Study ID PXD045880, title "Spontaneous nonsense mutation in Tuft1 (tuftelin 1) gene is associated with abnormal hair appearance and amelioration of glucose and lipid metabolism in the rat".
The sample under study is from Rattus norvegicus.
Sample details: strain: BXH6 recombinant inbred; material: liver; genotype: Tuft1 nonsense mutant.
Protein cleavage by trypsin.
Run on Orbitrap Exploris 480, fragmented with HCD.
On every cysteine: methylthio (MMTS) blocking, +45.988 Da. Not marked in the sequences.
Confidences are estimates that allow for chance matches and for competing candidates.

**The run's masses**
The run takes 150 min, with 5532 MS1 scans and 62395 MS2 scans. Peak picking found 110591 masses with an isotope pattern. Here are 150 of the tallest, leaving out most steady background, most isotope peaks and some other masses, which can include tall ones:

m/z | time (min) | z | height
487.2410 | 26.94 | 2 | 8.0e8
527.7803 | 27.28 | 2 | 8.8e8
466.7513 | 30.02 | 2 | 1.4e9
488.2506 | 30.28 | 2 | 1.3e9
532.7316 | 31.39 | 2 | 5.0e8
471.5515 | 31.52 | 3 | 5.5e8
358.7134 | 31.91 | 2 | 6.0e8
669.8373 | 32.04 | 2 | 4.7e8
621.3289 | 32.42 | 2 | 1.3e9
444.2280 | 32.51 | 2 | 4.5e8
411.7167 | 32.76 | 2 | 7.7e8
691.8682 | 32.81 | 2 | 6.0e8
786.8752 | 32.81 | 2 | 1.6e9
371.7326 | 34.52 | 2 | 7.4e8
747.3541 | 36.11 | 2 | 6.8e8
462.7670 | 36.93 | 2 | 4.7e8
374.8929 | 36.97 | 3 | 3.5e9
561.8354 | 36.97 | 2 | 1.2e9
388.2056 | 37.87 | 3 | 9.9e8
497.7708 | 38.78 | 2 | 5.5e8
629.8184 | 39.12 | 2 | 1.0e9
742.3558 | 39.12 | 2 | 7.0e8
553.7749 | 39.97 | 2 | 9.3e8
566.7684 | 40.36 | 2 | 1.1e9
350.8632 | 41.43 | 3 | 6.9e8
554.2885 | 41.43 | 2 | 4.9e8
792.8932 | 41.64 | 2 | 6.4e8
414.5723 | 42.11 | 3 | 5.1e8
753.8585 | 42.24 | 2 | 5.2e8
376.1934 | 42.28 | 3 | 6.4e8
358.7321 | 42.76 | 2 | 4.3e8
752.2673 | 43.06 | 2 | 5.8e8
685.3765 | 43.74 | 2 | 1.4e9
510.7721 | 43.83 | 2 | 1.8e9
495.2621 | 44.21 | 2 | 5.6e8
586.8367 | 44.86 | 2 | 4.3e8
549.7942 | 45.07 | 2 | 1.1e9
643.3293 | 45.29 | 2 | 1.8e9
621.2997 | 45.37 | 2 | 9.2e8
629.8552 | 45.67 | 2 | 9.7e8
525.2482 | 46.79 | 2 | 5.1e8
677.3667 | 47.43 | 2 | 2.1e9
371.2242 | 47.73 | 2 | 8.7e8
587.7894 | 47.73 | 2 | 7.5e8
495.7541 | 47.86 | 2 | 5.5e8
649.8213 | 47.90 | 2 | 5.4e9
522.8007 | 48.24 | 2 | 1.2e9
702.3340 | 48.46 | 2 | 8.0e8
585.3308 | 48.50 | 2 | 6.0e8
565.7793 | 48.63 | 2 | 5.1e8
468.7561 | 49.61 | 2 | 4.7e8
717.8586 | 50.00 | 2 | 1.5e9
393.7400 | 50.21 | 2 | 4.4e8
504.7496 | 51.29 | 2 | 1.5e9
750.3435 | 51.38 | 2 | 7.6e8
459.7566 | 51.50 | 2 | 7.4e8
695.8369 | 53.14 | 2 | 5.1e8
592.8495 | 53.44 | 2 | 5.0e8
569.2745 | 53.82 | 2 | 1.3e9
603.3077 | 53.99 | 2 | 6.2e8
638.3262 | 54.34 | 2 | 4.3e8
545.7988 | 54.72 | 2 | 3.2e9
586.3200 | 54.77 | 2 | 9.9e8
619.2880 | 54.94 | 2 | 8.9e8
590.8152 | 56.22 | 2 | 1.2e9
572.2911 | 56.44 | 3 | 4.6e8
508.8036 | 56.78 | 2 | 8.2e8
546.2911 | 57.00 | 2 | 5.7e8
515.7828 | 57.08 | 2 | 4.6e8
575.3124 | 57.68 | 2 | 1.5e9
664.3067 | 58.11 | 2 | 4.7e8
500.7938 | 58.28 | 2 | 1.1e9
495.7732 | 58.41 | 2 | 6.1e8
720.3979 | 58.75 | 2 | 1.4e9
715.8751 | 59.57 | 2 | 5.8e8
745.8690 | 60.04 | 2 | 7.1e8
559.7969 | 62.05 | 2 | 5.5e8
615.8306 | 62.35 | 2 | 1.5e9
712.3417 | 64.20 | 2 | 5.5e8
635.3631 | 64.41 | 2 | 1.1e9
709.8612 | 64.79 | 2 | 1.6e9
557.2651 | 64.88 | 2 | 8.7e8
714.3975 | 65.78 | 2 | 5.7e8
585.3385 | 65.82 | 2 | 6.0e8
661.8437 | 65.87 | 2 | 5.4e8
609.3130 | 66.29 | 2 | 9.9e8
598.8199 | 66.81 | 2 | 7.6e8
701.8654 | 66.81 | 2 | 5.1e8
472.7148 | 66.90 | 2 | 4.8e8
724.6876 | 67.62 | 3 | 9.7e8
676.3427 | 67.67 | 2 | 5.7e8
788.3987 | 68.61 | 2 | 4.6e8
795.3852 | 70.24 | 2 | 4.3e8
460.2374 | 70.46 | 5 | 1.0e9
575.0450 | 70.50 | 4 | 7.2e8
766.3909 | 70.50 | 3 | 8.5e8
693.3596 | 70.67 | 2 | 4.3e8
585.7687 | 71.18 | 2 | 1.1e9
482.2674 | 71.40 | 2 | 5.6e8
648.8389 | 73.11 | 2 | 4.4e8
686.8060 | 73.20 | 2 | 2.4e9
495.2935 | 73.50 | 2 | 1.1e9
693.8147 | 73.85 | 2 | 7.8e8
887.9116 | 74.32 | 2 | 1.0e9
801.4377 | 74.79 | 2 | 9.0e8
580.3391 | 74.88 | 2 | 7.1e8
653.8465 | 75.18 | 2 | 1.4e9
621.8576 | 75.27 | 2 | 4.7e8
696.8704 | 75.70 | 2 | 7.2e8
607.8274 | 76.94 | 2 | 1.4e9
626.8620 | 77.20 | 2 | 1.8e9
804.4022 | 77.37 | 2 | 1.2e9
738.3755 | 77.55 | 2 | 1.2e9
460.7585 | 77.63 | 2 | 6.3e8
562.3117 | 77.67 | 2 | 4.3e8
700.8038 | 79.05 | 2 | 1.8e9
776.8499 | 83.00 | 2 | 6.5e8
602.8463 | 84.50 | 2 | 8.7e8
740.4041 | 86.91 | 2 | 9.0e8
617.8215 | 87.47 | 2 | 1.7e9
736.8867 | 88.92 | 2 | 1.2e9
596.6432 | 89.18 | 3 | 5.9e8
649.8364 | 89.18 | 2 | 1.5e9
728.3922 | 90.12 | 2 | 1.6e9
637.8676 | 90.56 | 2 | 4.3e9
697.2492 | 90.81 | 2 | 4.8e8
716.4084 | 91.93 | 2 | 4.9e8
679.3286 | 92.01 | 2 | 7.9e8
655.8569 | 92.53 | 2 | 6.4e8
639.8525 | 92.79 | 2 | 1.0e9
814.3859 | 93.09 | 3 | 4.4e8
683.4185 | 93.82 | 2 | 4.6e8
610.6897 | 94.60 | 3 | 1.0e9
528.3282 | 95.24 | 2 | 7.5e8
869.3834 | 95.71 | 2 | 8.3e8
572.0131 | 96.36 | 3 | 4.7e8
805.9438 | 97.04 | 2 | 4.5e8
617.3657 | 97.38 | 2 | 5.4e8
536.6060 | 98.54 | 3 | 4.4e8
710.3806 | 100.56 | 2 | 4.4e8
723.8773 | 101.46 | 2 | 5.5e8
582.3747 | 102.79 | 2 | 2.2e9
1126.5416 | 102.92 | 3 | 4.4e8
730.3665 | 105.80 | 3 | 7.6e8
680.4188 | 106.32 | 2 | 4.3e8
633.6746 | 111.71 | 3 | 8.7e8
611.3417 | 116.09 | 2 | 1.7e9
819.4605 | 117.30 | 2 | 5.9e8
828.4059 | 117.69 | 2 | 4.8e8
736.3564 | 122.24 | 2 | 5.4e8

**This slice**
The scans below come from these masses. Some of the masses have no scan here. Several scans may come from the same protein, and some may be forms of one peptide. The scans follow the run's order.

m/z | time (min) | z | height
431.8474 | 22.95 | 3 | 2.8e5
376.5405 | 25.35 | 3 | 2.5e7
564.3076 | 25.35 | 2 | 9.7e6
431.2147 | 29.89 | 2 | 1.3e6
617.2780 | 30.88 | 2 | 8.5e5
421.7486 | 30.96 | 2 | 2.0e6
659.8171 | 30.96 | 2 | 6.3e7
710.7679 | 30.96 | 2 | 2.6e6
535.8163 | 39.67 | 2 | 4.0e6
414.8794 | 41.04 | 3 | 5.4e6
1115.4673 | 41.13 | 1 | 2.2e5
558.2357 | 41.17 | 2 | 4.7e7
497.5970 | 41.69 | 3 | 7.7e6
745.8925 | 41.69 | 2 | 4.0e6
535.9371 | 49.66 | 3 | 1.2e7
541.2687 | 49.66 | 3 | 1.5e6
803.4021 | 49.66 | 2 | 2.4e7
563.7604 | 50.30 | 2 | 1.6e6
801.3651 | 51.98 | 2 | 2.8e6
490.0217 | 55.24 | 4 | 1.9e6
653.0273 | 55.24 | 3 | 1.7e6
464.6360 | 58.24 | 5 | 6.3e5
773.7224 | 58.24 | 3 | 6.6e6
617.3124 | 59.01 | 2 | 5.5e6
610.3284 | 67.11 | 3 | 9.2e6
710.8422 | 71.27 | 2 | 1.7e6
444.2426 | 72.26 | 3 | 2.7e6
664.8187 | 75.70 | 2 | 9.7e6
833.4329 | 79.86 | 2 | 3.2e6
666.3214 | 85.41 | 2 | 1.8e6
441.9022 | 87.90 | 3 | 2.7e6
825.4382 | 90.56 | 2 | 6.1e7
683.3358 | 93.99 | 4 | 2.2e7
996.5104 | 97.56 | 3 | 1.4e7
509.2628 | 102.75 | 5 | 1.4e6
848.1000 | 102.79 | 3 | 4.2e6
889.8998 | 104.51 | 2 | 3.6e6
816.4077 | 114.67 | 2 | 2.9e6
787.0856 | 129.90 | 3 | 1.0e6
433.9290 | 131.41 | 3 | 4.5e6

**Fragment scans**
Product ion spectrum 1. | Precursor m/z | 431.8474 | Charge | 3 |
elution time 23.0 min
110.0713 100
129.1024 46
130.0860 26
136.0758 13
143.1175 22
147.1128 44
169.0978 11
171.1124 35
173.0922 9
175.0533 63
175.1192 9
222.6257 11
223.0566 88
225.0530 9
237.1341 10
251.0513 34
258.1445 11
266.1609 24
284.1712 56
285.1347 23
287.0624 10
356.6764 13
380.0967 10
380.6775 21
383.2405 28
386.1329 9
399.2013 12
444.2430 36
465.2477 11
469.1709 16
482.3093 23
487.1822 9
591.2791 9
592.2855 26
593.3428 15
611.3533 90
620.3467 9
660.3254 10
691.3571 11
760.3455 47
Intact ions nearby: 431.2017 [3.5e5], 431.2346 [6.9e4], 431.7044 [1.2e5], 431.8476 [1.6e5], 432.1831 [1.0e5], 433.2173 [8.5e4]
Best candidate: HCVTM[Oxidation]DTPAEK 0.99
Source protein: Leucine-rich PPR motif-containing protein, mitochondrial (Lrpprc, Q5SGE0)
Annotation: 110.0713 -> imm H; 129.1024 -> y1-18; 130.0860 -> y1-17; 147.1128 -> y1; 222.6257 -> y4^2+; 258.1445 -> y2-18; 287.0624 -> b2; 386.1329 -> b3; 444.2430 -> y4; 469.1709 -> b4-18; 487.1822 -> b4; 660.3254 -> y6

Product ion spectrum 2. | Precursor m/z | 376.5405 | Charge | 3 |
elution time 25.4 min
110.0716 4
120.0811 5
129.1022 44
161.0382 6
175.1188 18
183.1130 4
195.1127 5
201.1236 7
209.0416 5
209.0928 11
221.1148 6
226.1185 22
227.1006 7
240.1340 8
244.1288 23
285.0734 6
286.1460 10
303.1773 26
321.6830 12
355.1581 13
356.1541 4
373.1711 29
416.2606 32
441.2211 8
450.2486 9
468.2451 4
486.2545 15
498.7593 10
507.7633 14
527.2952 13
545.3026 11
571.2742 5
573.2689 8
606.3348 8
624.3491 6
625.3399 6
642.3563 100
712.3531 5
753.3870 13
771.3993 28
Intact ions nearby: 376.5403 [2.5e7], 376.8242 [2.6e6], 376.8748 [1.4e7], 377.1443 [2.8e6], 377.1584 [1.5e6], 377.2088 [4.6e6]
Best candidate: LDKEPEIQR 0.99
Source protein: Peroxisomal acyl-coenzyme A oxidase 2 (Acox2, P97562)
Annotation: 175.1188 -> y1; 201.1236 -> a2; 209.0928 -> int(EP-18); 227.1006 -> int(EP); 244.1288 -> int(DK); 303.1773 -> y2; 321.6830 -> y5^2+; 355.1581 -> int(DKE-18); 373.1711 -> int(DKE); 416.2606 -> y3; 450.2486 -> y7^2+; 468.2451 -> b4-18; 486.2545 -> b4; 498.7593 -> y8-18^2+; 507.7633 -> y8^2+; 527.2952 -> y4-18; 545.3026 -> y4; 624.3491 -> y5-18; 642.3563 -> y5; 712.3531 -> b6; 753.3870 -> y6-18; 771.3993 -> y6

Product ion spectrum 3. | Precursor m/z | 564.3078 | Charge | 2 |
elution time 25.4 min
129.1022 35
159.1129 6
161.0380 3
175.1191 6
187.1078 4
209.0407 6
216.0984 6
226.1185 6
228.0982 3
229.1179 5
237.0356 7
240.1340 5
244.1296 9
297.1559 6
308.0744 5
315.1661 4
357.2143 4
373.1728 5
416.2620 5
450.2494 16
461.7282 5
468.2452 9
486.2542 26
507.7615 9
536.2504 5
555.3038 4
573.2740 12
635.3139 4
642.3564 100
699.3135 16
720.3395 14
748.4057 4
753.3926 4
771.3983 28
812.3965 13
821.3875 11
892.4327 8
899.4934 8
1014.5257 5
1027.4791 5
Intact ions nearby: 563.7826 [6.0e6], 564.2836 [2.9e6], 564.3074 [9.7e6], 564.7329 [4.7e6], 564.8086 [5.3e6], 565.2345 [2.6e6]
Same neutral mass as scan 2, at another charge and at about the same time. Recurring here: that scan's b4, y1, y3, y5, y6, y7^2+ and y8^2+.
Best candidate: LDKEPEIQR 0.99
Source protein: Peroxisomal acyl-coenzyme A oxidase 2 (Acox2, P97562)
Annotation: 175.1191 -> y1; 229.1179 -> b2; 244.1296 -> int(DK); 357.2143 -> b3; 373.1728 -> int(DKE); 416.2620 -> y3; 450.2494 -> y7^2+; 468.2452 -> b4-18; 486.2542 -> b4; 507.7615 -> y8^2+; 555.3038 -> parent-18^2+; 642.3564 -> y5; 753.3926 -> y6-18; 771.3983 -> y6; 899.4934 -> y7; 1014.5257 -> y8
Likely interfering peptide: VSQLYM[Oxidation]NQK, charge 2, m/z 563.78; its peaks: 187.1078 -> b2; 315.1661 -> b3; 536.2504 -> y4; 699.3135 -> y5; 812.3965 -> y6

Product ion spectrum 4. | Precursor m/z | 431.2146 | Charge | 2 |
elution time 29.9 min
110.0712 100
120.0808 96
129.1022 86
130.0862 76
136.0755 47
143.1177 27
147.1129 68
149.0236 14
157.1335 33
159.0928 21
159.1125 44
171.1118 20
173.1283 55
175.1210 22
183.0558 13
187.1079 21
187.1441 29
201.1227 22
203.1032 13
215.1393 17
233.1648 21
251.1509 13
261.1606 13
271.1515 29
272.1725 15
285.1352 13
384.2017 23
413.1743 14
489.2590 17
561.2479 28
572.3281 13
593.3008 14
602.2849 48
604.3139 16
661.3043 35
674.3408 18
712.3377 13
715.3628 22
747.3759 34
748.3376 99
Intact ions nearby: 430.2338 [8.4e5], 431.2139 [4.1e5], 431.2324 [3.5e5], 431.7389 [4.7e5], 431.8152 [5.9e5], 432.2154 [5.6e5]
Best candidate: ISGDWQR 0.90
Source protein: Leucine-rich PPR motif-containing protein, mitochondrial (Lrpprc, Q5SGE0)
Annotation: 159.0928 -> imm W; 173.1283 -> a2; 175.1210 -> y1; 201.1227 -> b2; 489.2590 -> y3; 661.3043 -> y5; 748.3376 -> y6

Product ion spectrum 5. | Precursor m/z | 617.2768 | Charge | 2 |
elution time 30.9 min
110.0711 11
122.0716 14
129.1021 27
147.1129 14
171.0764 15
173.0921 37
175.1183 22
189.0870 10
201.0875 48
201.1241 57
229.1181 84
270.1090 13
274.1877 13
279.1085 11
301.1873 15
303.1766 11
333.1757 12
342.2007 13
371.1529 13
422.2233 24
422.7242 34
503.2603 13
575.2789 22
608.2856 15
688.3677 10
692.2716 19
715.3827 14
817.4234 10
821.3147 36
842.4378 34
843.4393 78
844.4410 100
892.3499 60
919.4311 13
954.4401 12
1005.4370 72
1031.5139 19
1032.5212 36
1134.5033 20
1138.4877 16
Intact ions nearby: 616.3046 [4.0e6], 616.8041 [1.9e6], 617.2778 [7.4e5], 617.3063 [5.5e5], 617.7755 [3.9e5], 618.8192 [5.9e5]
Best candidate: VELAEEDDGEK 0.99
Source protein: Serine/threonine-protein kinase WNK4 (A4D0F6) (or a close relative)
Annotation: 129.1021 -> y1-18; 147.1129 -> y1; 201.1241 -> a2; 229.1181 -> b2; 333.1757 -> y3; 342.2007 -> b3; 692.2716 -> y6; 821.3147 -> y7; 892.3499 -> y8; 1005.4370 -> y9

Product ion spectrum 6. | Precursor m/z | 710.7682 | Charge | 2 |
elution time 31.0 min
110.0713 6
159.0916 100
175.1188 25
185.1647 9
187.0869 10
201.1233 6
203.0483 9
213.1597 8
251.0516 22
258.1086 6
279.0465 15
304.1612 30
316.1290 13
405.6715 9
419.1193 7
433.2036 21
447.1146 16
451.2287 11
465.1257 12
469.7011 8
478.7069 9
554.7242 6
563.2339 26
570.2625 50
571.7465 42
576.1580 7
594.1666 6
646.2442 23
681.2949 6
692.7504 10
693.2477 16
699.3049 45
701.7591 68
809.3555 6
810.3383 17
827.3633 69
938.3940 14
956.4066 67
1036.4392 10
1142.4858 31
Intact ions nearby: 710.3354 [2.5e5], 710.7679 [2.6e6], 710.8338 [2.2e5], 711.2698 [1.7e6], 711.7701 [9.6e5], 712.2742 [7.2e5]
Best candidate: ECWEQEHEER 0.99
Source protein: Troponin I, slow skeletal muscle (Tnni1, P13413)
Annotation: 110.0713 -> imm H; 159.0916 -> imm W; 175.1188 -> y1; 251.0516 -> a2; 258.1086 -> int(EQ); 279.0465 -> b2; 304.1612 -> y2; 316.1290 -> int(WE); 405.6715 -> y6-17^2+; 433.2036 -> y3; 447.1146 -> b3-18; 465.1257 -> b3; 469.7011 -> y7-18^2+; 478.7069 -> y7^2+; 563.2339 -> y8-17^2+; 570.2625 -> y4; 571.7465 -> y8^2+; 576.1580 -> b4-18; 594.1666 -> b4; 646.2442 -> y9^2+; 681.2949 -> y5-18; 699.3049 -> y5; 701.7591 -> parent-18^2+; 809.3555 -> y6-18; 810.3383 -> y6-17; 827.3633 -> y6; 938.3940 -> y7-18; 956.4066 -> y7; 1142.4858 -> y8

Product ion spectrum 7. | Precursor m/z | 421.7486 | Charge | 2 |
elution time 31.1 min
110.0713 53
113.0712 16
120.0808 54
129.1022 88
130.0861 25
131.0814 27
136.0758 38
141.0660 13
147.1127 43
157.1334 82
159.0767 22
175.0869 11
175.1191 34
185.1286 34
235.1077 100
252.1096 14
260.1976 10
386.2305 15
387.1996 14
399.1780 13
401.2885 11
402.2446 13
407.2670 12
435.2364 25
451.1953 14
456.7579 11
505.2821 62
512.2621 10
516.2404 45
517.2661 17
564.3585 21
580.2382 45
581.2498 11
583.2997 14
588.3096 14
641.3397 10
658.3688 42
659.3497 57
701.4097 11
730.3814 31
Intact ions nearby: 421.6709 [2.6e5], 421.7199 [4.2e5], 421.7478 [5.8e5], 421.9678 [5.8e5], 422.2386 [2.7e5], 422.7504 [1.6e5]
Best candidate: ALNHFLK 0.99
Source protein: SKI3 subunit of superkiller complex (Skic3, D3ZL50)
Annotation: 110.0713 -> imm H; 120.0808 -> imm F; 129.1022 -> y1-18; 130.0861 -> y1-17; 147.1127 -> y1; 157.1334 -> a2; 185.1286 -> b2; 260.1976 -> y2; 386.2305 -> y6^2+; 399.1780 -> int(NHF); 407.2670 -> y3; 512.2621 -> int(LNHF); 583.2997 -> b5; 641.3397 -> y5-17; 658.3688 -> y5

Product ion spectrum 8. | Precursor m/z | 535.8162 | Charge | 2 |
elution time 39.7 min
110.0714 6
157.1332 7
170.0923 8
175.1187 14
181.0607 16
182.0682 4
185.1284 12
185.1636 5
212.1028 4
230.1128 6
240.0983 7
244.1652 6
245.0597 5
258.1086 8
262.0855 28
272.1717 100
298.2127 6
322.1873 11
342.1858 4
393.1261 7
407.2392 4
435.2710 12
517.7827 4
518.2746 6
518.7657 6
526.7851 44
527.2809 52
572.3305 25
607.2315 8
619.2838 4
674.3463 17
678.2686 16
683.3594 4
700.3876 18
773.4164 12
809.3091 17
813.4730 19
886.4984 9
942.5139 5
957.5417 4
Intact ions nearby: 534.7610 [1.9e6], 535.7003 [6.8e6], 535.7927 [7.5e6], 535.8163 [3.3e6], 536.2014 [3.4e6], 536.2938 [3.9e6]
Best candidate: LALVSNTQPK 0.90
Source protein: SKI3 subunit of superkiller complex (Skic3, D3ZL50)
Annotation: 157.1332 -> a2; 185.1284 -> b2; 244.1652 -> y2; 298.2127 -> b3; 674.3463 -> y6; 773.4164 -> y7; 886.4984 -> y8; 957.5417 -> y9
Likely interfering peptide: QEIQHLFR, charge 2, m/z 535.79; its peaks: 175.1187 -> y1; 258.1086 -> b2; 322.1873 -> y2; 435.2710 -> y3; 572.3305 -> y4; 700.3876 -> y5; 813.4730 -> y6; 942.5139 -> y7

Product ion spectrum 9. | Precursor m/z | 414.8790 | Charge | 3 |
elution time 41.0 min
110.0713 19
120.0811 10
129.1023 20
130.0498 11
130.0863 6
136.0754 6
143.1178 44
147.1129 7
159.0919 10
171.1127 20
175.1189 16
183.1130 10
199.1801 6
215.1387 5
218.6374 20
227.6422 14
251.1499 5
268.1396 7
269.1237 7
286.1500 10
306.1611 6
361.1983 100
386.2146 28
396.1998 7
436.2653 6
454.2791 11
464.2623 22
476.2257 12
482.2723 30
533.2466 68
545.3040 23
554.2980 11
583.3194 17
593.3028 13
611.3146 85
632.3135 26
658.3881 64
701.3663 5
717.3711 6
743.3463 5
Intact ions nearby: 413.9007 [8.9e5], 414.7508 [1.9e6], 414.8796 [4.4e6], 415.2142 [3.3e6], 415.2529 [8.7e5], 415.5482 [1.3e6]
Best candidate: ERPVEVGDWR 0.99
Source protein: Troponin I, slow skeletal muscle (Tnni1, P13413)
Annotation: 159.0919 -> imm W; 175.1189 -> y1; 268.1396 -> b2-18; 269.1237 -> b2-17; 286.1500 -> b2; 306.1611 -> b5^2+; 361.1983 -> y2; 454.2791 -> a4; 464.2623 -> b4-18; 476.2257 -> y3; 482.2723 -> b4; 533.2466 -> y4; 583.3194 -> a5; 593.3028 -> b5-18; 611.3146 -> b5; 632.3135 -> y5; 743.3463 -> y6-18

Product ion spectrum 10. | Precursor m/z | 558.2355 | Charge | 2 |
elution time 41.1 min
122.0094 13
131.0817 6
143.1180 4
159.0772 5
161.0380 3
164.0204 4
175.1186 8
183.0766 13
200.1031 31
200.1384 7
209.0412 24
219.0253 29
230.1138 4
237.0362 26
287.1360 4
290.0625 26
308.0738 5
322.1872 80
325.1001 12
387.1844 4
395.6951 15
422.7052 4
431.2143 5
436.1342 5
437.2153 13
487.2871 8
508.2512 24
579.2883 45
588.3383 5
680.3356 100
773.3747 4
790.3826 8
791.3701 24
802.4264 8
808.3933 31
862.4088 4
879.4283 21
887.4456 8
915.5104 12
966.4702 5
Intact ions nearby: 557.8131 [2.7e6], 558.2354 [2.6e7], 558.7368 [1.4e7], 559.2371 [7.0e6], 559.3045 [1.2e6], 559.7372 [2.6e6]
Best candidate: CSAQTAADFR 0.99
Source protein: Peroxisomal acyl-coenzyme A oxidase 2 (Acox2, P97562)
Annotation: 122.0094 -> a1; 131.0817 -> int(SA-28); 159.0772 -> int(SA); 175.1186 -> y1; 200.1031 -> int(AQ); 209.0412 -> a2; 219.0253 -> b2-18; 230.1138 -> int(QT); 237.0362 -> b2; 287.1360 -> int(SAQ); 290.0625 -> b3-18; 308.0738 -> b3; 322.1872 -> y2; 395.6951 -> y7-18^2+; 431.2143 -> y8-18^2+; 436.1342 -> b4; 437.2153 -> y3; 508.2512 -> y4; 579.2883 -> y5; 680.3356 -> y6; 790.3826 -> y7-18; 791.3701 -> y7-17; 808.3933 -> y7; 862.4088 -> y8-17; 879.4283 -> y8; 966.4702 -> y9

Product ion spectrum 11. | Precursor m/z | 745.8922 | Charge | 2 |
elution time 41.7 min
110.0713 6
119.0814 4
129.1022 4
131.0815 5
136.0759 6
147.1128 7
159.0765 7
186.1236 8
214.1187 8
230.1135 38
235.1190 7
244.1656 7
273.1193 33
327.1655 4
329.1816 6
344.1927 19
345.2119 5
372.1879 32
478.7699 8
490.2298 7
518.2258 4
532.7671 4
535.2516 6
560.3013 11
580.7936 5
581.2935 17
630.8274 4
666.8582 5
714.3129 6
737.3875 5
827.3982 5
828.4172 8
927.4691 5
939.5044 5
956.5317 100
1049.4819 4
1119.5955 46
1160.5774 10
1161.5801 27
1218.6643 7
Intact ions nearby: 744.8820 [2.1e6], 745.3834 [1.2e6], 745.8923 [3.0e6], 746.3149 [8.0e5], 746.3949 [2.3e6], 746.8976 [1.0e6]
Best candidate: SANVYPNFRPTPK 0.99
Source protein: NADH dehydrogenase [ubiquinone] 1 beta subcomplex subunit 4 (Ndufb4, A0A8I5ZPY8)
Annotation: 129.1022 -> y1-18; 131.0815 -> a2; 136.0759 -> imm Y; 147.1128 -> y1; 159.0765 -> b2; 186.1236 -> int(NV-28); 214.1187 -> int(NV); 244.1656 -> y2; 273.1193 -> b3; 344.1927 -> a4; 345.2119 -> y3; 372.1879 -> b4; 478.7699 -> y8^2+; 518.2258 -> b5-17; 535.2516 -> b5; 560.3013 -> y9^2+; 666.8582 -> y11^2+; 939.5044 -> y8-17; 956.5317 -> y8; 1119.5955 -> y9; 1218.6643 -> y10

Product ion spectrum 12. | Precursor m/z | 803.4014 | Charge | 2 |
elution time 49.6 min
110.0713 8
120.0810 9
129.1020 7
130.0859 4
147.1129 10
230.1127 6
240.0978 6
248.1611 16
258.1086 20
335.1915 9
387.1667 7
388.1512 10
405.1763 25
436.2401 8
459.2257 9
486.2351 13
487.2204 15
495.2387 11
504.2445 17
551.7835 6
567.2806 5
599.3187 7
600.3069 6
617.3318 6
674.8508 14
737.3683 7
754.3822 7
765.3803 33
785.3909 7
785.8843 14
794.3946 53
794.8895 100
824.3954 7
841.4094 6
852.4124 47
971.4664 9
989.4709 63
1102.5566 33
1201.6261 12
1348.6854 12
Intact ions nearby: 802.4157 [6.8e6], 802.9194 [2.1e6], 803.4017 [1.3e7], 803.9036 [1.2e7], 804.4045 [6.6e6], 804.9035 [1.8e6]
Best candidate: QEFVIHSPTMTSTK 0.99
Source protein: a variant or close relative of Peroxisomal acyl-coenzyme A oxidase 2 (Acox2, P97562)
Annotation: 110.0713 -> imm H; 120.0810 -> imm F; 129.1020 -> y1-18; 130.0859 -> y1-17; 147.1129 -> y1; 230.1127 -> a2; 240.0978 -> b2-18; 248.1611 -> y2; 258.1086 -> b2; 335.1915 -> y3; 387.1667 -> b3-18; 388.1512 -> b3-17; 405.1763 -> b3; 436.2401 -> y4; 486.2351 -> b4-18; 487.2204 -> b4-17; 495.2387 -> y9^2+; 504.2445 -> b4; 551.7835 -> y10^2+; 567.2806 -> y5; 599.3187 -> b5-18; 600.3069 -> b5-17; 617.3318 -> b5; 674.8508 -> y12^2+; 737.3683 -> b6-17; 754.3822 -> b6; 765.3803 -> y7; 794.3946 -> parent-18^2+; 794.8895 -> parent-17^2+; 824.3954 -> b7-17; 852.4124 -> y8; 971.4664 -> y9-18; 989.4709 -> y9; 1102.5566 -> y10; 1201.6261 -> y11; 1348.6854 -> y12

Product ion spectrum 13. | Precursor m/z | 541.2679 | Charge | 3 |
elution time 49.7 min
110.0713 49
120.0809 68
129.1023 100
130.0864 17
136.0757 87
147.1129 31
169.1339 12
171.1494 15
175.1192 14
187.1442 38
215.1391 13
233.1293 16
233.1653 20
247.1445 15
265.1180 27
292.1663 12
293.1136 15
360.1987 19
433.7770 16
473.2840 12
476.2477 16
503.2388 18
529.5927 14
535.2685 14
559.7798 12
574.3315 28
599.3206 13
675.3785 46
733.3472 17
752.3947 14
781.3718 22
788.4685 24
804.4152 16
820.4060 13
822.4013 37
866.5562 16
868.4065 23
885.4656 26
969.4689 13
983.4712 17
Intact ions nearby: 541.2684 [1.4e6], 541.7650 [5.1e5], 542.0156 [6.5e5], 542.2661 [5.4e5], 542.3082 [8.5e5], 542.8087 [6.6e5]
Against scan 12, this peptide measures about 15.99 Da heavier. Shared peaks include scan 12's y1. Moved by the same mass, divided by the ion's charge: that scan's y7 to 781.3718, y8 to 868.4065, y9^2+ to 503.2388, y10^2+ to 559.7798.
Best candidate: QEFVIHSPTM[Oxidation]TSTK 0.90
Source protein: a variant or close relative of Peroxisomal acyl-coenzyme A oxidase 2 (Acox2, P97562)
Annotation: 110.0713 -> imm H; 120.0809 -> imm F; 129.1023 -> y1-18; 130.0864 -> y1-17; 147.1129 -> y1; 503.2388 -> y9^2+; 535.2685 -> parent-18^3+; 559.7798 -> y10^2+; 599.3206 -> b5-18; 781.3718 -> y7; 804.4152 -> y8-64; 868.4065 -> y8

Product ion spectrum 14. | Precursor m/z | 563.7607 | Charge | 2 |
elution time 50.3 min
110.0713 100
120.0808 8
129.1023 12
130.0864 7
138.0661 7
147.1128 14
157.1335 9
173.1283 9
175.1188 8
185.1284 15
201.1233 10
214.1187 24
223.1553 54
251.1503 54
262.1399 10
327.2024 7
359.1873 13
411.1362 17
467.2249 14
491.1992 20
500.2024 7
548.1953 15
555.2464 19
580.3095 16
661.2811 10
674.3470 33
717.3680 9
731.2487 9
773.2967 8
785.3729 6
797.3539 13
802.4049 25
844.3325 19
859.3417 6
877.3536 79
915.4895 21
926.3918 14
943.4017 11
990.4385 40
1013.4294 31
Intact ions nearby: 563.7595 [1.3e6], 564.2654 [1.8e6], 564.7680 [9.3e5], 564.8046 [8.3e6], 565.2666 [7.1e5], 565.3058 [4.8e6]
Best candidate: ISEAESLCTK 0.90
Source protein: SKI3 subunit of superkiller complex (Skic3, D3ZL50)
Annotation: 129.1023 -> y1-18; 130.0864 -> y1-17; 147.1128 -> y1; 173.1283 -> a2; 201.1233 -> b2; 555.2464 -> parent-17^2+; 797.3539 -> y7; 926.3918 -> y8; 1013.4294 -> y9

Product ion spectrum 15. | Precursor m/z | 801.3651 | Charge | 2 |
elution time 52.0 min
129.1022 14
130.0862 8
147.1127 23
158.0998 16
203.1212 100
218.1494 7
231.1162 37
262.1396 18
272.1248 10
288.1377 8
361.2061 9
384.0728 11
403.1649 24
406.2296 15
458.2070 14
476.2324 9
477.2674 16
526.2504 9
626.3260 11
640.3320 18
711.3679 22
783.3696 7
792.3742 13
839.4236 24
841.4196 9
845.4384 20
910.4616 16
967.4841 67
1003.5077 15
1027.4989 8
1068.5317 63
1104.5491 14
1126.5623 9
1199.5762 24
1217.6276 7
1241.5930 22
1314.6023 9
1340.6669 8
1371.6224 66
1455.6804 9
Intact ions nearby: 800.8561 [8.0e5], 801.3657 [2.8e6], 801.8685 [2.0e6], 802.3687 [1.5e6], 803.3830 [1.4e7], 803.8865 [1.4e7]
Best candidate: MVGDMTGAQAYASTAK 0.90
Source protein: Interferon-induced transmembrane protein 3 (ifitm3, P26376)
Annotation: 129.1022 -> y1-18; 130.0862 -> y1-17; 147.1127 -> y1; 203.1212 -> a2; 218.1494 -> y2; 231.1162 -> b2; 272.1248 -> int(VGD); 288.1377 -> b3; 403.1649 -> b4; 406.2296 -> y4; 477.2674 -> y5; 640.3320 -> y6; 711.3679 -> y7; 839.4236 -> y8; 910.4616 -> y9; 967.4841 -> y10; 1068.5317 -> y11; 1199.5762 -> y12; 1314.6023 -> y13; 1371.6224 -> y14

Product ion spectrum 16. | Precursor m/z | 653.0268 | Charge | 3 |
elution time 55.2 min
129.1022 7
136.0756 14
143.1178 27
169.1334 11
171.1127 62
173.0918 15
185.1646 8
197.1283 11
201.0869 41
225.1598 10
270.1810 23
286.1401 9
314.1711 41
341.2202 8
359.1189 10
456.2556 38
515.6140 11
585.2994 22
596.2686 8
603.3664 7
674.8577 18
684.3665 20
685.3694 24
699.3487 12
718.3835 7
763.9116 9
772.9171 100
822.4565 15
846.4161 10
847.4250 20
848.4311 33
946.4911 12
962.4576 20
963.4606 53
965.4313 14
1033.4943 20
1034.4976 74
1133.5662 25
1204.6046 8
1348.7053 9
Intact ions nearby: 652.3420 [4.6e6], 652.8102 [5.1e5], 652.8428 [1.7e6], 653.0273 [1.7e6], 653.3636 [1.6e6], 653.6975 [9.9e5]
Best candidate: AEIVPVTTTVLDDKGDRK 0.90
Source protein: 3-ketoacyl-CoA thiolase A, peroxisomal (Acaa1a, P21775) (or a close relative)
Annotation: 129.1022 -> y1-18; 173.0918 -> a2; 201.0869 -> b2; 314.1711 -> b3; 674.8577 -> y12^2+; 718.3835 -> y6; 763.9116 -> y14-18^2+; 772.9171 -> y14^2+; 822.4565 -> y15^2+; 946.4911 -> y8; 1348.7053 -> y12
Likely interfering peptide: VAVADYVEPSPR, charge 2, m/z 651.84; its peaks: 171.1127 -> b2; 270.1810 -> b3; 341.2202 -> b4; 456.2556 -> y4; 585.2994 -> y5; 684.3665 -> y6; 847.4250 -> b8; 962.4576 -> y8; 1033.4943 -> y9

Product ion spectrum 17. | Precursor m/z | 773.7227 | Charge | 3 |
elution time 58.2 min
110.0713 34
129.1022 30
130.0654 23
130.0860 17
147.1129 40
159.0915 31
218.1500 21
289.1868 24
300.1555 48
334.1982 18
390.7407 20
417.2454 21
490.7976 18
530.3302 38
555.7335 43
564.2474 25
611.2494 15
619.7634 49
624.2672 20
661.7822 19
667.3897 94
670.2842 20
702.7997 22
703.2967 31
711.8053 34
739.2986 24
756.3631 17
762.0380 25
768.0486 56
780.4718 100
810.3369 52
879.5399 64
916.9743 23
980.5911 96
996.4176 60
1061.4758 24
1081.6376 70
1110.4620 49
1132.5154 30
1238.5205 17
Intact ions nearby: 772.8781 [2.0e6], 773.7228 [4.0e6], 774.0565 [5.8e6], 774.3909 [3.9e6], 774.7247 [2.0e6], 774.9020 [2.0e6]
Best candidate: SGVDQHDAWNQTTVIHLQAAK 0.99
Source protein: Peroxisomal acyl-coenzyme A oxidase 2 (Acox2, P97562)
Annotation: 110.0713 -> imm H; 129.1022 -> y1-18; 130.0860 -> y1-17; 147.1129 -> y1; 159.0915 -> imm W; 218.1500 -> y2; 289.1868 -> y3; 334.1982 -> y6^2+; 390.7407 -> y7^2+; 417.2454 -> y4; 490.7976 -> y9^2+; 530.3302 -> y5; 555.7335 -> b10^2+; 611.2494 -> b11-17^2+; 619.7634 -> b11^2+; 667.3897 -> y6; 670.2842 -> b12^2+; 711.8053 -> b13-18^2+; 739.2986 -> b7; 768.0486 -> parent-17^3+; 780.4718 -> y7; 810.3369 -> b8; 879.5399 -> y8; 916.9743 -> y16^2+; 980.5911 -> y9; 996.4176 -> b9; 1081.6376 -> y10; 1110.4620 -> b10; 1238.5205 -> b11

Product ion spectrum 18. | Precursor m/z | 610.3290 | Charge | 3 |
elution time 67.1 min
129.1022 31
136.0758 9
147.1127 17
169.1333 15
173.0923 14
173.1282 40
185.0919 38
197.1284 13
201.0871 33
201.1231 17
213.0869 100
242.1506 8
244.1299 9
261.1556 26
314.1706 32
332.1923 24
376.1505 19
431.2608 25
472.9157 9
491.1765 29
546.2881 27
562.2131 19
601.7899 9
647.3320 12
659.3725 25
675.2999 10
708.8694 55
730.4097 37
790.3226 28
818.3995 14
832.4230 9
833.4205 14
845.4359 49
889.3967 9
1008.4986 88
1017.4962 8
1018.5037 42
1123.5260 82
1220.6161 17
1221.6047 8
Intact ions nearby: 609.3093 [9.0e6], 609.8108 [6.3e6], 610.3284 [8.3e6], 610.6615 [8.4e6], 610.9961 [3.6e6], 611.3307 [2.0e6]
Against scan 16, the neutral mass is about 128.09 Da lighter. The peaks in common include that scan's b2 and b3. Moved by the same mass, divided by the ion's charge: scan 16's y8 to 818.3995 (y7 here), y12 to 1220.6161 (y11 here), y14^2+ to 708.8694 (y13^2+ here).
Best candidate: AEIVPVTTTVLDDKGDR 0.90
Source protein: 3-ketoacyl-CoA thiolase A, peroxisomal (Acaa1a, P21775) (or a close relative)
Annotation: 173.0923 -> a2; 201.0871 -> b2; 314.1706 -> b3; 708.8694 -> y13^2+; 818.3995 -> y7; 1220.6161 -> y11

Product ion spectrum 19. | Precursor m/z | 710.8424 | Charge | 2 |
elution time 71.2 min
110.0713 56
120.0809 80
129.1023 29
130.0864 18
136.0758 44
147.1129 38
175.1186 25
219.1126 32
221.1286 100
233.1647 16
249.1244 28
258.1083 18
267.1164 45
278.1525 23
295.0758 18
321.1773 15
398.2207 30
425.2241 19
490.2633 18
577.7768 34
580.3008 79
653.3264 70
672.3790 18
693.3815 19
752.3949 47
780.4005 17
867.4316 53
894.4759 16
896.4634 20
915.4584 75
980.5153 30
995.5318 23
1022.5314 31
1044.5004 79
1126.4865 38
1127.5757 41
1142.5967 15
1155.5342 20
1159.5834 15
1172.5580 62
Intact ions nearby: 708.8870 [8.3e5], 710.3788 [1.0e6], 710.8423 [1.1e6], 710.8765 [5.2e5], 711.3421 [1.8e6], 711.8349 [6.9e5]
Best candidate: TFQEYVYEVSR 0.99
Source protein: V-set and immunoglobulin domain containing 4 (Vsig4, F7FEU1)
Annotation: 120.0809 -> imm F; 136.0758 -> imm Y; 175.1186 -> y1; 221.1286 -> a2; 249.1244 -> b2; 258.1083 -> int(QE); 490.2633 -> y4; 577.7768 -> y9-18^2+; 653.3264 -> y5; 752.3949 -> y6; 915.4584 -> y7; 1044.5004 -> y8; 1155.5342 -> y9-17; 1172.5580 -> y9
Likely interfering peptide: IFHQQLEVFMK, charge 2, m/z 710.38; its peaks: 147.1129 -> y1; 278.1525 -> y2; 398.2207 -> b3; 425.2241 -> y3; 894.4759 -> y7; 896.4634 -> b7; 995.5318 -> b8; 1022.5314 -> y8; 1142.5967 -> b9

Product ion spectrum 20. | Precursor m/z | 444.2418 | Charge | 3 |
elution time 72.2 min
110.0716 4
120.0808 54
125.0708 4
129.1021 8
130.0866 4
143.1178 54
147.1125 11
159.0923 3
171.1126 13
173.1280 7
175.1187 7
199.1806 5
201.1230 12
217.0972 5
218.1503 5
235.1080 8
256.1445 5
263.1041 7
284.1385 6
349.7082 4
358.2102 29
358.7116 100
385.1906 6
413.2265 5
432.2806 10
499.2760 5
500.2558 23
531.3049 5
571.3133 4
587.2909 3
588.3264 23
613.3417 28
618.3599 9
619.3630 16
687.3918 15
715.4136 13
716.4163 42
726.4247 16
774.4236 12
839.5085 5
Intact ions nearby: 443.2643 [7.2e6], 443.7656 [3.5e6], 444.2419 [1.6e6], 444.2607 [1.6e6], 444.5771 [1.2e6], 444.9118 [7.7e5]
Best candidate: FDAGTLLLSTHR 0.99
Source protein: Vacuolar protein-sorting-associated protein 36 (Vps36, P0C0A2)
Annotation: 110.0716 -> imm H; 120.0808 -> imm F; 175.1187 -> y1; 235.1080 -> a2; 263.1041 -> b2; 413.2265 -> y3; 500.2558 -> y4; 613.3417 -> y5; 726.4247 -> y6; 839.5085 -> y7

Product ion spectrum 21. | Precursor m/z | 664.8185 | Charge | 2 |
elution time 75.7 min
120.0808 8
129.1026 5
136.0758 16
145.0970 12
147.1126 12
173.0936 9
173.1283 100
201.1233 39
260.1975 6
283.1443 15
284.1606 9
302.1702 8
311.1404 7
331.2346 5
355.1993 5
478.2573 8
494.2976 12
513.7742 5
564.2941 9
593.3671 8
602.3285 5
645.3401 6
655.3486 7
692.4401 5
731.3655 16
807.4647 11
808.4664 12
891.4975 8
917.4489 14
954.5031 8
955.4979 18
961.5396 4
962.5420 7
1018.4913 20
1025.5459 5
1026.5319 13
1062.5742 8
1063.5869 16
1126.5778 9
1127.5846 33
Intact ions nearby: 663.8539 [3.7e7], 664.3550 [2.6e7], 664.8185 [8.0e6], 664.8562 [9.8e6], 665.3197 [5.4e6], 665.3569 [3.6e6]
Best candidate: YFTWEEVAQR 0.90
Source protein: Acyl-CoA (8-3)-desaturase (Fads1, Q920R3)
Annotation: 120.0808 -> imm F; 136.0758 -> imm Y; 283.1443 -> a2; 311.1404 -> b2; 602.3285 -> y5; 731.3655 -> y6; 917.4489 -> y7; 1018.4913 -> y8

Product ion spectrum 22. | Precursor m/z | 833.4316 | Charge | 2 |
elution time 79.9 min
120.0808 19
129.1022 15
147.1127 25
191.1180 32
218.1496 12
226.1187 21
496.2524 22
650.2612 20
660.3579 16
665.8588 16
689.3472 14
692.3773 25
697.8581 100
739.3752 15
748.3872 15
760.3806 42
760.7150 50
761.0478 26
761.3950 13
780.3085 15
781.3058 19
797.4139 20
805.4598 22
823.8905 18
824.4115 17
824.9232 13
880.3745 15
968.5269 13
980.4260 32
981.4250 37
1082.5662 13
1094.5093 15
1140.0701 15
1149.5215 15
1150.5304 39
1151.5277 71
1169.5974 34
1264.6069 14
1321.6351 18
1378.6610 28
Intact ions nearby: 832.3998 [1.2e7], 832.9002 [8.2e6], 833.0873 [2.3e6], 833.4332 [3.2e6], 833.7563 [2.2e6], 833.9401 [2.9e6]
Best candidate: LGTPQSNYLGM[Oxidation]LVTR 0.90
Source protein: Peroxisomal acyl-coenzyme A oxidase 2 (Acox2, P97562)
Annotation: 665.8588 -> y12-64^2+; 689.3472 -> y12-17^2+; 692.3773 -> y6; 697.8581 -> y12^2+; 739.3752 -> y13-18^2+; 748.3872 -> y13^2+; 805.4598 -> y7; 824.9232 -> parent-17^2+; 968.5269 -> y8; 1082.5662 -> y9; 1169.5974 -> y10

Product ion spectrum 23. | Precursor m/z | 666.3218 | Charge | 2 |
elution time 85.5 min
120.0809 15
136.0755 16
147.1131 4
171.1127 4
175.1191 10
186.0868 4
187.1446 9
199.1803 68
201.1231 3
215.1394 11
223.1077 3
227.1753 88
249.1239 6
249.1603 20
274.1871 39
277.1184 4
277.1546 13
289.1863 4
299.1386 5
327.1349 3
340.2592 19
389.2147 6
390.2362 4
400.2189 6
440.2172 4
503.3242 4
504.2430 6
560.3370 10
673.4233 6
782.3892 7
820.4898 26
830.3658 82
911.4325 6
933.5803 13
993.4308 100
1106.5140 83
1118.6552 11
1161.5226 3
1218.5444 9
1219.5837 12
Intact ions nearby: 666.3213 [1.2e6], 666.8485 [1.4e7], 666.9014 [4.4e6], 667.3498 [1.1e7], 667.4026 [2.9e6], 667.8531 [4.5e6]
Best candidate: IGSYETMDLFR 0.90
Source protein: SKI3 subunit of superkiller complex (Skic3, D3ZL50)
Annotation: 120.0809 -> imm F; 136.0755 -> imm Y; 171.1127 -> b2; 175.1191 -> y1; 782.3892 -> y6; 911.4325 -> y7; 1161.5226 -> y9; 1218.5444 -> y10
Likely interfering peptide: LLLYYYDDVR, charge 2, m/z 666.85; its peaks: 227.1753 -> b2; 274.1871 -> y2; 340.2592 -> b3; 389.2147 -> y3; 503.3242 -> b4; 504.2430 -> y4; 830.3658 -> y6; 993.4308 -> y7; 1106.5140 -> y8

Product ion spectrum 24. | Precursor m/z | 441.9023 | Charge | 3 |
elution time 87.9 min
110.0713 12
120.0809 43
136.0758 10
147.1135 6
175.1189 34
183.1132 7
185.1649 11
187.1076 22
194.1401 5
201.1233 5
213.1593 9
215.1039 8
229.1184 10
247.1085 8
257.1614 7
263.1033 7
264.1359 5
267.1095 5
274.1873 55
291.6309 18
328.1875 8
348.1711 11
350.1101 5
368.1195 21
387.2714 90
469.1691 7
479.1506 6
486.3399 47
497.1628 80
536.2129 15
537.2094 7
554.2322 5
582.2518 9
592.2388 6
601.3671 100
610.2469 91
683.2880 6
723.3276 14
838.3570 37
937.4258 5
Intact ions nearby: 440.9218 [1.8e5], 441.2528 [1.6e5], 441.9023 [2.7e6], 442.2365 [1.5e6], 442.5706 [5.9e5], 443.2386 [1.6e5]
Best candidate: DDHELIDVLVR 0.99
Source protein: SKI3 subunit of superkiller complex (Skic3, D3ZL50)
Annotation: 110.0713 -> imm H; 175.1189 -> y1; 185.1649 -> int(VL-28); 187.1076 -> int(DV-28); 194.1401 -> y3^2+; 201.1233 -> int(ID-28); 213.1593 -> int(VL); 215.1039 -> int(DV); 229.1184 -> int(ID); 257.1614 -> y2-17; 267.1095 -> int(HE); 274.1873 -> y2; 328.1875 -> int(IDV); 350.1101 -> b3-18; 368.1195 -> b3; 387.2714 -> y3; 469.1691 -> a4; 479.1506 -> b4-18; 486.3399 -> y4; 497.1628 -> b4; 582.2518 -> a5; 592.2388 -> b5-18; 601.3671 -> y5; 610.2469 -> b5; 723.3276 -> b6; 838.3570 -> b7; 937.4258 -> b8

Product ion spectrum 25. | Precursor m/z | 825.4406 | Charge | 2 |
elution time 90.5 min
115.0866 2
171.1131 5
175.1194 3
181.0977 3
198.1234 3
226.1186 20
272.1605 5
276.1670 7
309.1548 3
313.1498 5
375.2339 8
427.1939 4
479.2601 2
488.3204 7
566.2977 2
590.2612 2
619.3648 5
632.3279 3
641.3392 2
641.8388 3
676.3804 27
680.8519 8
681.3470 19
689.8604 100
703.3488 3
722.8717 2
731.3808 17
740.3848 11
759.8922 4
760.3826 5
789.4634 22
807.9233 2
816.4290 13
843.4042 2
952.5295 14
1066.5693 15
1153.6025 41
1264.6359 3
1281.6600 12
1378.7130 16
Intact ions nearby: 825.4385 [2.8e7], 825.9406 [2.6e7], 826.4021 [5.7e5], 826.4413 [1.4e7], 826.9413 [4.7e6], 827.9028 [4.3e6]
Against scan 22, this peptide measures about 15.98 Da lighter. Moved by the same mass: scan 22's y6 to 676.3804, y7 to 789.4634, y8 to 952.5295, y9 to 1066.5693, y10 to 1153.6025.
Best candidate: LGTPQSNYLGMLVTR 0.99
Source protein: Peroxisomal acyl-coenzyme A oxidase 2 (Acox2, P97562)
Annotation: 171.1131 -> b2; 175.1194 -> y1; 198.1234 -> int(PQ-28); 226.1186 -> int(PQ); 272.1605 -> b3; 276.1670 -> y2; 313.1498 -> int(PQS); 375.2339 -> y3; 427.1939 -> int(PQSN); 479.2601 -> b5-18; 488.3204 -> y4; 566.2977 -> b6-18; 590.2612 -> int(PQSNY); 619.3648 -> y5; 632.3279 -> y11-18^2+; 641.3392 -> y11^2+; 641.8388 -> y11^2+ isotope; 676.3804 -> y6; 680.8519 -> y12-18^2+; 681.3470 -> y12-17^2+; 689.8604 -> y12^2+; 731.3808 -> y13-18^2+; 740.3848 -> y13^2+; 759.8922 -> y14-18^2+; 760.3826 -> y14-17^2+; 789.4634 -> y7; 816.4290 -> parent-18^2+; 843.4042 -> b8-18; 952.5295 -> y8; 1066.5693 -> y9; 1153.6025 -> y10; 1264.6359 -> y11-17; 1281.6600 -> y11; 1378.7130 -> y12

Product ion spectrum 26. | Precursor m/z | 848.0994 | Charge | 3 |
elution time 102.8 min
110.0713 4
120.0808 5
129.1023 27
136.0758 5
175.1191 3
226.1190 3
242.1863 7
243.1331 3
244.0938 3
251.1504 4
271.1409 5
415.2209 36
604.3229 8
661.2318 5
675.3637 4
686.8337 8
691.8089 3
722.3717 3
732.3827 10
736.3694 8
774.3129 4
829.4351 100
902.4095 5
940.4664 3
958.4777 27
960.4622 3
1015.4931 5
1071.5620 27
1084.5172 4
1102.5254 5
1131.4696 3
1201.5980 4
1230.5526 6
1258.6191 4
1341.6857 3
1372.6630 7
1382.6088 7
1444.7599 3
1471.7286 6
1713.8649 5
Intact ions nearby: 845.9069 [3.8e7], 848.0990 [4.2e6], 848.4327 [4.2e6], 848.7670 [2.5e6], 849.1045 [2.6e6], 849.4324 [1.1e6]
Best candidate: LKPECLGDISVGNVLEPGAGAVMAR 0.99
Source protein: 3-ketoacyl-CoA thiolase A, peroxisomal (Acaa1a, P21775)
Annotation: 175.1191 -> y1; 226.1190 -> int(PGA); 242.1863 -> b2; 243.1331 -> int(LE); 271.1409 -> int(VGN); 415.2209 -> y9^2+; 604.3229 -> y6; 661.2318 -> int(PECLGD); 675.3637 -> y7; 686.8337 -> b13^2+; 732.3827 -> y8; 736.3694 -> b14^2+; 829.4351 -> y9; 902.4095 -> b8; 940.4664 -> y10-18; 958.4777 -> y10; 1015.4931 -> b9; 1071.5620 -> y11; 1084.5172 -> b10-18; 1102.5254 -> b10; 1201.5980 -> b11; 1258.6191 -> b12; 1341.6857 -> y14; 1372.6630 -> b13; 1471.7286 -> b14; 1713.8649 -> b16

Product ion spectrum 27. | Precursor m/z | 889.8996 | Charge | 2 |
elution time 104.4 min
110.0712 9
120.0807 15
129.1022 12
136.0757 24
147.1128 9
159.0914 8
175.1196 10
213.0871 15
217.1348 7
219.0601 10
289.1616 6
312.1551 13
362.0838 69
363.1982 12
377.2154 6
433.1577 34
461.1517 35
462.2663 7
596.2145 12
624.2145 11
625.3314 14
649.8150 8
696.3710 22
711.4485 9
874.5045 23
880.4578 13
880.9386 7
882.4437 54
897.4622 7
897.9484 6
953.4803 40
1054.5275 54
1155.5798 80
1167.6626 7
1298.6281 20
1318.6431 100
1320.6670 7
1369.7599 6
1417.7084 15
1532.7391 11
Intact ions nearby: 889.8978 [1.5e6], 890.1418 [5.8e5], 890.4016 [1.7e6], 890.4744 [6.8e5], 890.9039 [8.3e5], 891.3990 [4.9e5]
Best candidate: CPDVYTTAWAYVSTR 0.99
Source protein: Peroxisomal acyl-coenzyme A oxidase 2 (Acox2, P97562)
Annotation: 136.0757 -> imm Y; 159.0914 -> imm W; 175.1196 -> y1; 213.0871 -> int(PD); 219.0601 -> a2; 312.1551 -> int(PDV); 362.0838 -> b3; 363.1982 -> y3; 433.1577 -> a4; 461.1517 -> b4; 462.2663 -> y4; 624.2145 -> b5; 625.3314 -> y5; 696.3710 -> y6; 882.4437 -> y7; 953.4803 -> y8; 1054.5275 -> y9; 1155.5798 -> y10; 1318.6431 -> y11; 1417.7084 -> y12; 1532.7391 -> y13

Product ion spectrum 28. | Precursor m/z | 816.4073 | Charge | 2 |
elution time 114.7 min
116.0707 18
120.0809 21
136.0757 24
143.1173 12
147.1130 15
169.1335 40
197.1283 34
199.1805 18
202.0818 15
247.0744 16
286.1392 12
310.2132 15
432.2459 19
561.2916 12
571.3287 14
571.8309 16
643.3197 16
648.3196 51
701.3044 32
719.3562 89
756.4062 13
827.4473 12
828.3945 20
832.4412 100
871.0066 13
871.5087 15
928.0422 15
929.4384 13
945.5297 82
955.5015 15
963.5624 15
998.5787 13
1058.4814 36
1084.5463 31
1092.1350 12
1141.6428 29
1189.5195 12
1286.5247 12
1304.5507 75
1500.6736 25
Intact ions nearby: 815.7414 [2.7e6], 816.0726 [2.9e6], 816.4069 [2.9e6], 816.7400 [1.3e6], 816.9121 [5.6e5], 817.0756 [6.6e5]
Best candidate: AVDYVEQALGYFTR 0.90
Source protein: SKI3 subunit of superkiller complex (Skic3, D3ZL50)
Annotation: 120.0809 -> imm F; 136.0757 -> imm Y; 143.1173 -> a2; 286.1392 -> b3; 643.3197 -> y5; 756.4062 -> y6; 827.4473 -> y7; 955.5015 -> y8; 1084.5463 -> y9

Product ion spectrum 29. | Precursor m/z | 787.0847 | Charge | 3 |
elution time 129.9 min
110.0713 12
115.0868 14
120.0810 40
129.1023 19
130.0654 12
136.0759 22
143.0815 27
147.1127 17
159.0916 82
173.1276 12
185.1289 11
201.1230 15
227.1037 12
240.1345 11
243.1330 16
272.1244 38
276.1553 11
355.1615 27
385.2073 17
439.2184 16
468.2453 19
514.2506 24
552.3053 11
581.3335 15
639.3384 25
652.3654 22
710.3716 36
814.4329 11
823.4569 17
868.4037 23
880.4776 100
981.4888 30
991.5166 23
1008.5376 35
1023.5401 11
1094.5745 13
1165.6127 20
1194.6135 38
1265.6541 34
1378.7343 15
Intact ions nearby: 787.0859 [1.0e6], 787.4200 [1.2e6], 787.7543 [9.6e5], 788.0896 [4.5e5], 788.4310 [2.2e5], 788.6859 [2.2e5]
Best candidate: AAELEPEQLLAWQGLASLYEK 0.99
Source protein: SKI3 subunit of superkiller complex (Skic3, D3ZL50)
Annotation: 115.0868 -> a2; 129.1023 -> y1-18; 136.0759 -> imm Y; 143.0815 -> b2; 147.1127 -> y1; 159.0916 -> imm W; 173.1276 -> int(SL-28); 185.1289 -> int(LA); 201.1230 -> int(SL); 227.1037 -> int(EP); 243.1330 -> int(EL); 272.1244 -> b3; 276.1553 -> y2; 355.1615 -> int(PEQ); 385.2073 -> b4; 439.2184 -> y3; 468.2453 -> int(PEQL); 514.2506 -> b5; 552.3053 -> y4; 581.3335 -> int(PEQLL); 639.3384 -> y5; 652.3654 -> int(PEQLLA); 710.3716 -> y6; 823.4569 -> y7; 868.4037 -> b8; 880.4776 -> y8; 981.4888 -> b9; 991.5166 -> y9-17; 1008.5376 -> y9; 1094.5745 -> b10; 1165.6127 -> b11; 1194.6135 -> y10; 1265.6541 -> y11; 1378.7343 -> y12

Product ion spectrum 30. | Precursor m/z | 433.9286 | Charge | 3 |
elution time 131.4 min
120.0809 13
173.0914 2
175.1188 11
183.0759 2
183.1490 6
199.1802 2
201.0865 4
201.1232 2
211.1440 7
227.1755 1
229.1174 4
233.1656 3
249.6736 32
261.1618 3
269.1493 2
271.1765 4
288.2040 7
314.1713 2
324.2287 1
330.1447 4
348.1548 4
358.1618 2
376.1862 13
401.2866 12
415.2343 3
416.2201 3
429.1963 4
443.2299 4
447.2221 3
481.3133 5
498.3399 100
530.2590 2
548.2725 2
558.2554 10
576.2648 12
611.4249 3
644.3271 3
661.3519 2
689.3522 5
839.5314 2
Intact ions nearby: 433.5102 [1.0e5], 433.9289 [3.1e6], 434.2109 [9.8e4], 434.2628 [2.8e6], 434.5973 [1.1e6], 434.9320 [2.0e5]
Best candidate: EAFLDLLPLIR 0.99
Source protein: Peroxisomal acyl-coenzyme A oxidase 2 (Acox2, P97562)
Annotation: 120.0809 -> imm F; 173.0914 -> a2; 175.1188 -> y1; 183.0759 -> b2-18; 183.1490 -> int(LP-28); 199.1802 -> int(LL-28); 201.0865 -> b2; 201.1232 -> int(LD-28); 211.1440 -> int(LP); 227.1755 -> int(LL); 229.1174 -> int(LD); 233.1656 -> int(FL-28); 249.6736 -> y4^2+; 261.1618 -> int(FL); 271.1765 -> y2-17; 288.2040 -> y2; 324.2287 -> int(LLP); 330.1447 -> b3-18; 348.1548 -> b3; 376.1862 -> int(FLD); 401.2866 -> y3; 443.2299 -> b4-18; 447.2221 -> int(AFLD); 481.3133 -> y4-17; 498.3399 -> y4; 548.2725 -> a5; 558.2554 -> b5-18; 576.2648 -> b5; 611.4249 -> y5; 661.3519 -> a6; 689.3522 -> b6; 839.5314 -> y7

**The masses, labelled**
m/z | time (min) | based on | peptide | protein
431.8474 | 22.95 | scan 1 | HCVTM[Oxidation]DTPAEK | Lrpprc
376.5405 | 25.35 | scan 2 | LDKEPEIQR | Acox2
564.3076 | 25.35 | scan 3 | LDKEPEIQR | Acox2
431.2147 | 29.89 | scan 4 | ISGDWQR | Lrpprc
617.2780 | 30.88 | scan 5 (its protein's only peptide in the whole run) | VELAEEDDGEK | Serine/threonine-protein kinase WNK4 (A4D0F6) (or a close relative) (rests on one peptide)
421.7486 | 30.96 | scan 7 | ALNHFLK | Skic3
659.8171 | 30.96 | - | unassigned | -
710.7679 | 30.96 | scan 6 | ECWEQEHEER | Tnni1
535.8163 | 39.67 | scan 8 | LALVSNTQPK | Skic3
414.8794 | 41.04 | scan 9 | ERPVEVGDWR | Tnni1
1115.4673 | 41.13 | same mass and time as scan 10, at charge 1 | CSAQTAADFR | Acox2
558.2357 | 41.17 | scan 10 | CSAQTAADFR | Acox2
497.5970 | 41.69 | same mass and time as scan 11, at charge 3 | SANVYPNFRPTPK | Ndufb4
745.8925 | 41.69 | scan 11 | SANVYPNFRPTPK | Ndufb4
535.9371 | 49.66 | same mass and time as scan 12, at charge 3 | QEFVIHSPTMTSTK | a variant or close relative of Acox2
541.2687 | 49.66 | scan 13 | QEFVIHSPTM[Oxidation]TSTK | a variant or close relative of Acox2
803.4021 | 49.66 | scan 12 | QEFVIHSPTMTSTK | a variant or close relative of Acox2
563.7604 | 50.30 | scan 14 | ISEAESLCTK | Skic3
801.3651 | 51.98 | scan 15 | MVGDMTGAQAYASTAK | ifitm3
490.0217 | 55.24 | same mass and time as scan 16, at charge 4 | AEIVPVTTTVLDDKGDRK | Acaa1a (or a close relative)
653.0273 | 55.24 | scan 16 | AEIVPVTTTVLDDKGDRK | Acaa1a (or a close relative)
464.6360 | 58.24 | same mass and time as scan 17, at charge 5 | SGVDQHDAWNQTTVIHLQAAK | Acox2
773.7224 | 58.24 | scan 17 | SGVDQHDAWNQTTVIHLQAAK | Acox2
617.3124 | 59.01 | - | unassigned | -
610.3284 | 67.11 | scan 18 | AEIVPVTTTVLDDKGDR | Acaa1a (or a close relative)
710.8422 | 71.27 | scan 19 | TFQEYVYEVSR | Vsig4
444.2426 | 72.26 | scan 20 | FDAGTLLLSTHR | Vps36
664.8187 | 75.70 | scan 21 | YFTWEEVAQR | Fads1
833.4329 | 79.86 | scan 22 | LGTPQSNYLGM[Oxidation]LVTR | Acox2
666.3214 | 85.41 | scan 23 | IGSYETMDLFR | Skic3
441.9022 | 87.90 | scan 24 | DDHELIDVLVR | Skic3
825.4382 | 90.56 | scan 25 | LGTPQSNYLGMLVTR | Acox2
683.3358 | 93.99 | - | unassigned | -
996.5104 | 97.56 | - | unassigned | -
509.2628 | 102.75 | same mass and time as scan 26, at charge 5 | LKPECLGDISVGNVLEPGAGAVMAR | Acaa1a
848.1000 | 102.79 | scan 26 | LKPECLGDISVGNVLEPGAGAVMAR | Acaa1a
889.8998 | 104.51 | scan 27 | CPDVYTTAWAYVSTR | Acox2
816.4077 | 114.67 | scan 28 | AVDYVEQALGYFTR | Skic3
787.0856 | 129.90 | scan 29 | AAELEPEQLLAWQGLASLYEK | Skic3
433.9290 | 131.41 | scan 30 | EAFLDLLPLIR | Acox2

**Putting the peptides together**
- Scans 1 and 4: 2 peptides of Leucine-rich PPR motif-containing protein, mitochondrial (Lrpprc, Q5SGE0). These scans cover residues 378-388 and 966-972 of its 1392 residues.
- Scans 2, 3, 10, 12, 13, 17, 22, 25, 27 and 30: 7 peptides of Peroxisomal acyl-coenzyme A oxidase 2 (Acox2, P97562) or of its close relatives.
- Scans 6 and 9: 2 peptides of Troponin I, slow skeletal muscle (Tnni1, P13413). These scans cover residues 28-37 and 153-162 of its 187 residues.
- Scans 7, 8, 14, 23, 24, 28 and 29: 7 peptides of SKI3 subunit of superkiller complex (Skic3, D3ZL50). These scans cover residues 66-86, 478-484, 692-705, 908-918, 1285-1294, 1341-1350 and 1533-1543 of its 1563 residues.
- Scans 16, 18 and 26: 3 peptides of 3-ketoacyl-CoA thiolase A, peroxisomal (Acaa1a, P21775). These scans cover residues 88-112 and 231-248 of its 434 residues. 2 of the peptides could also come from a close relative.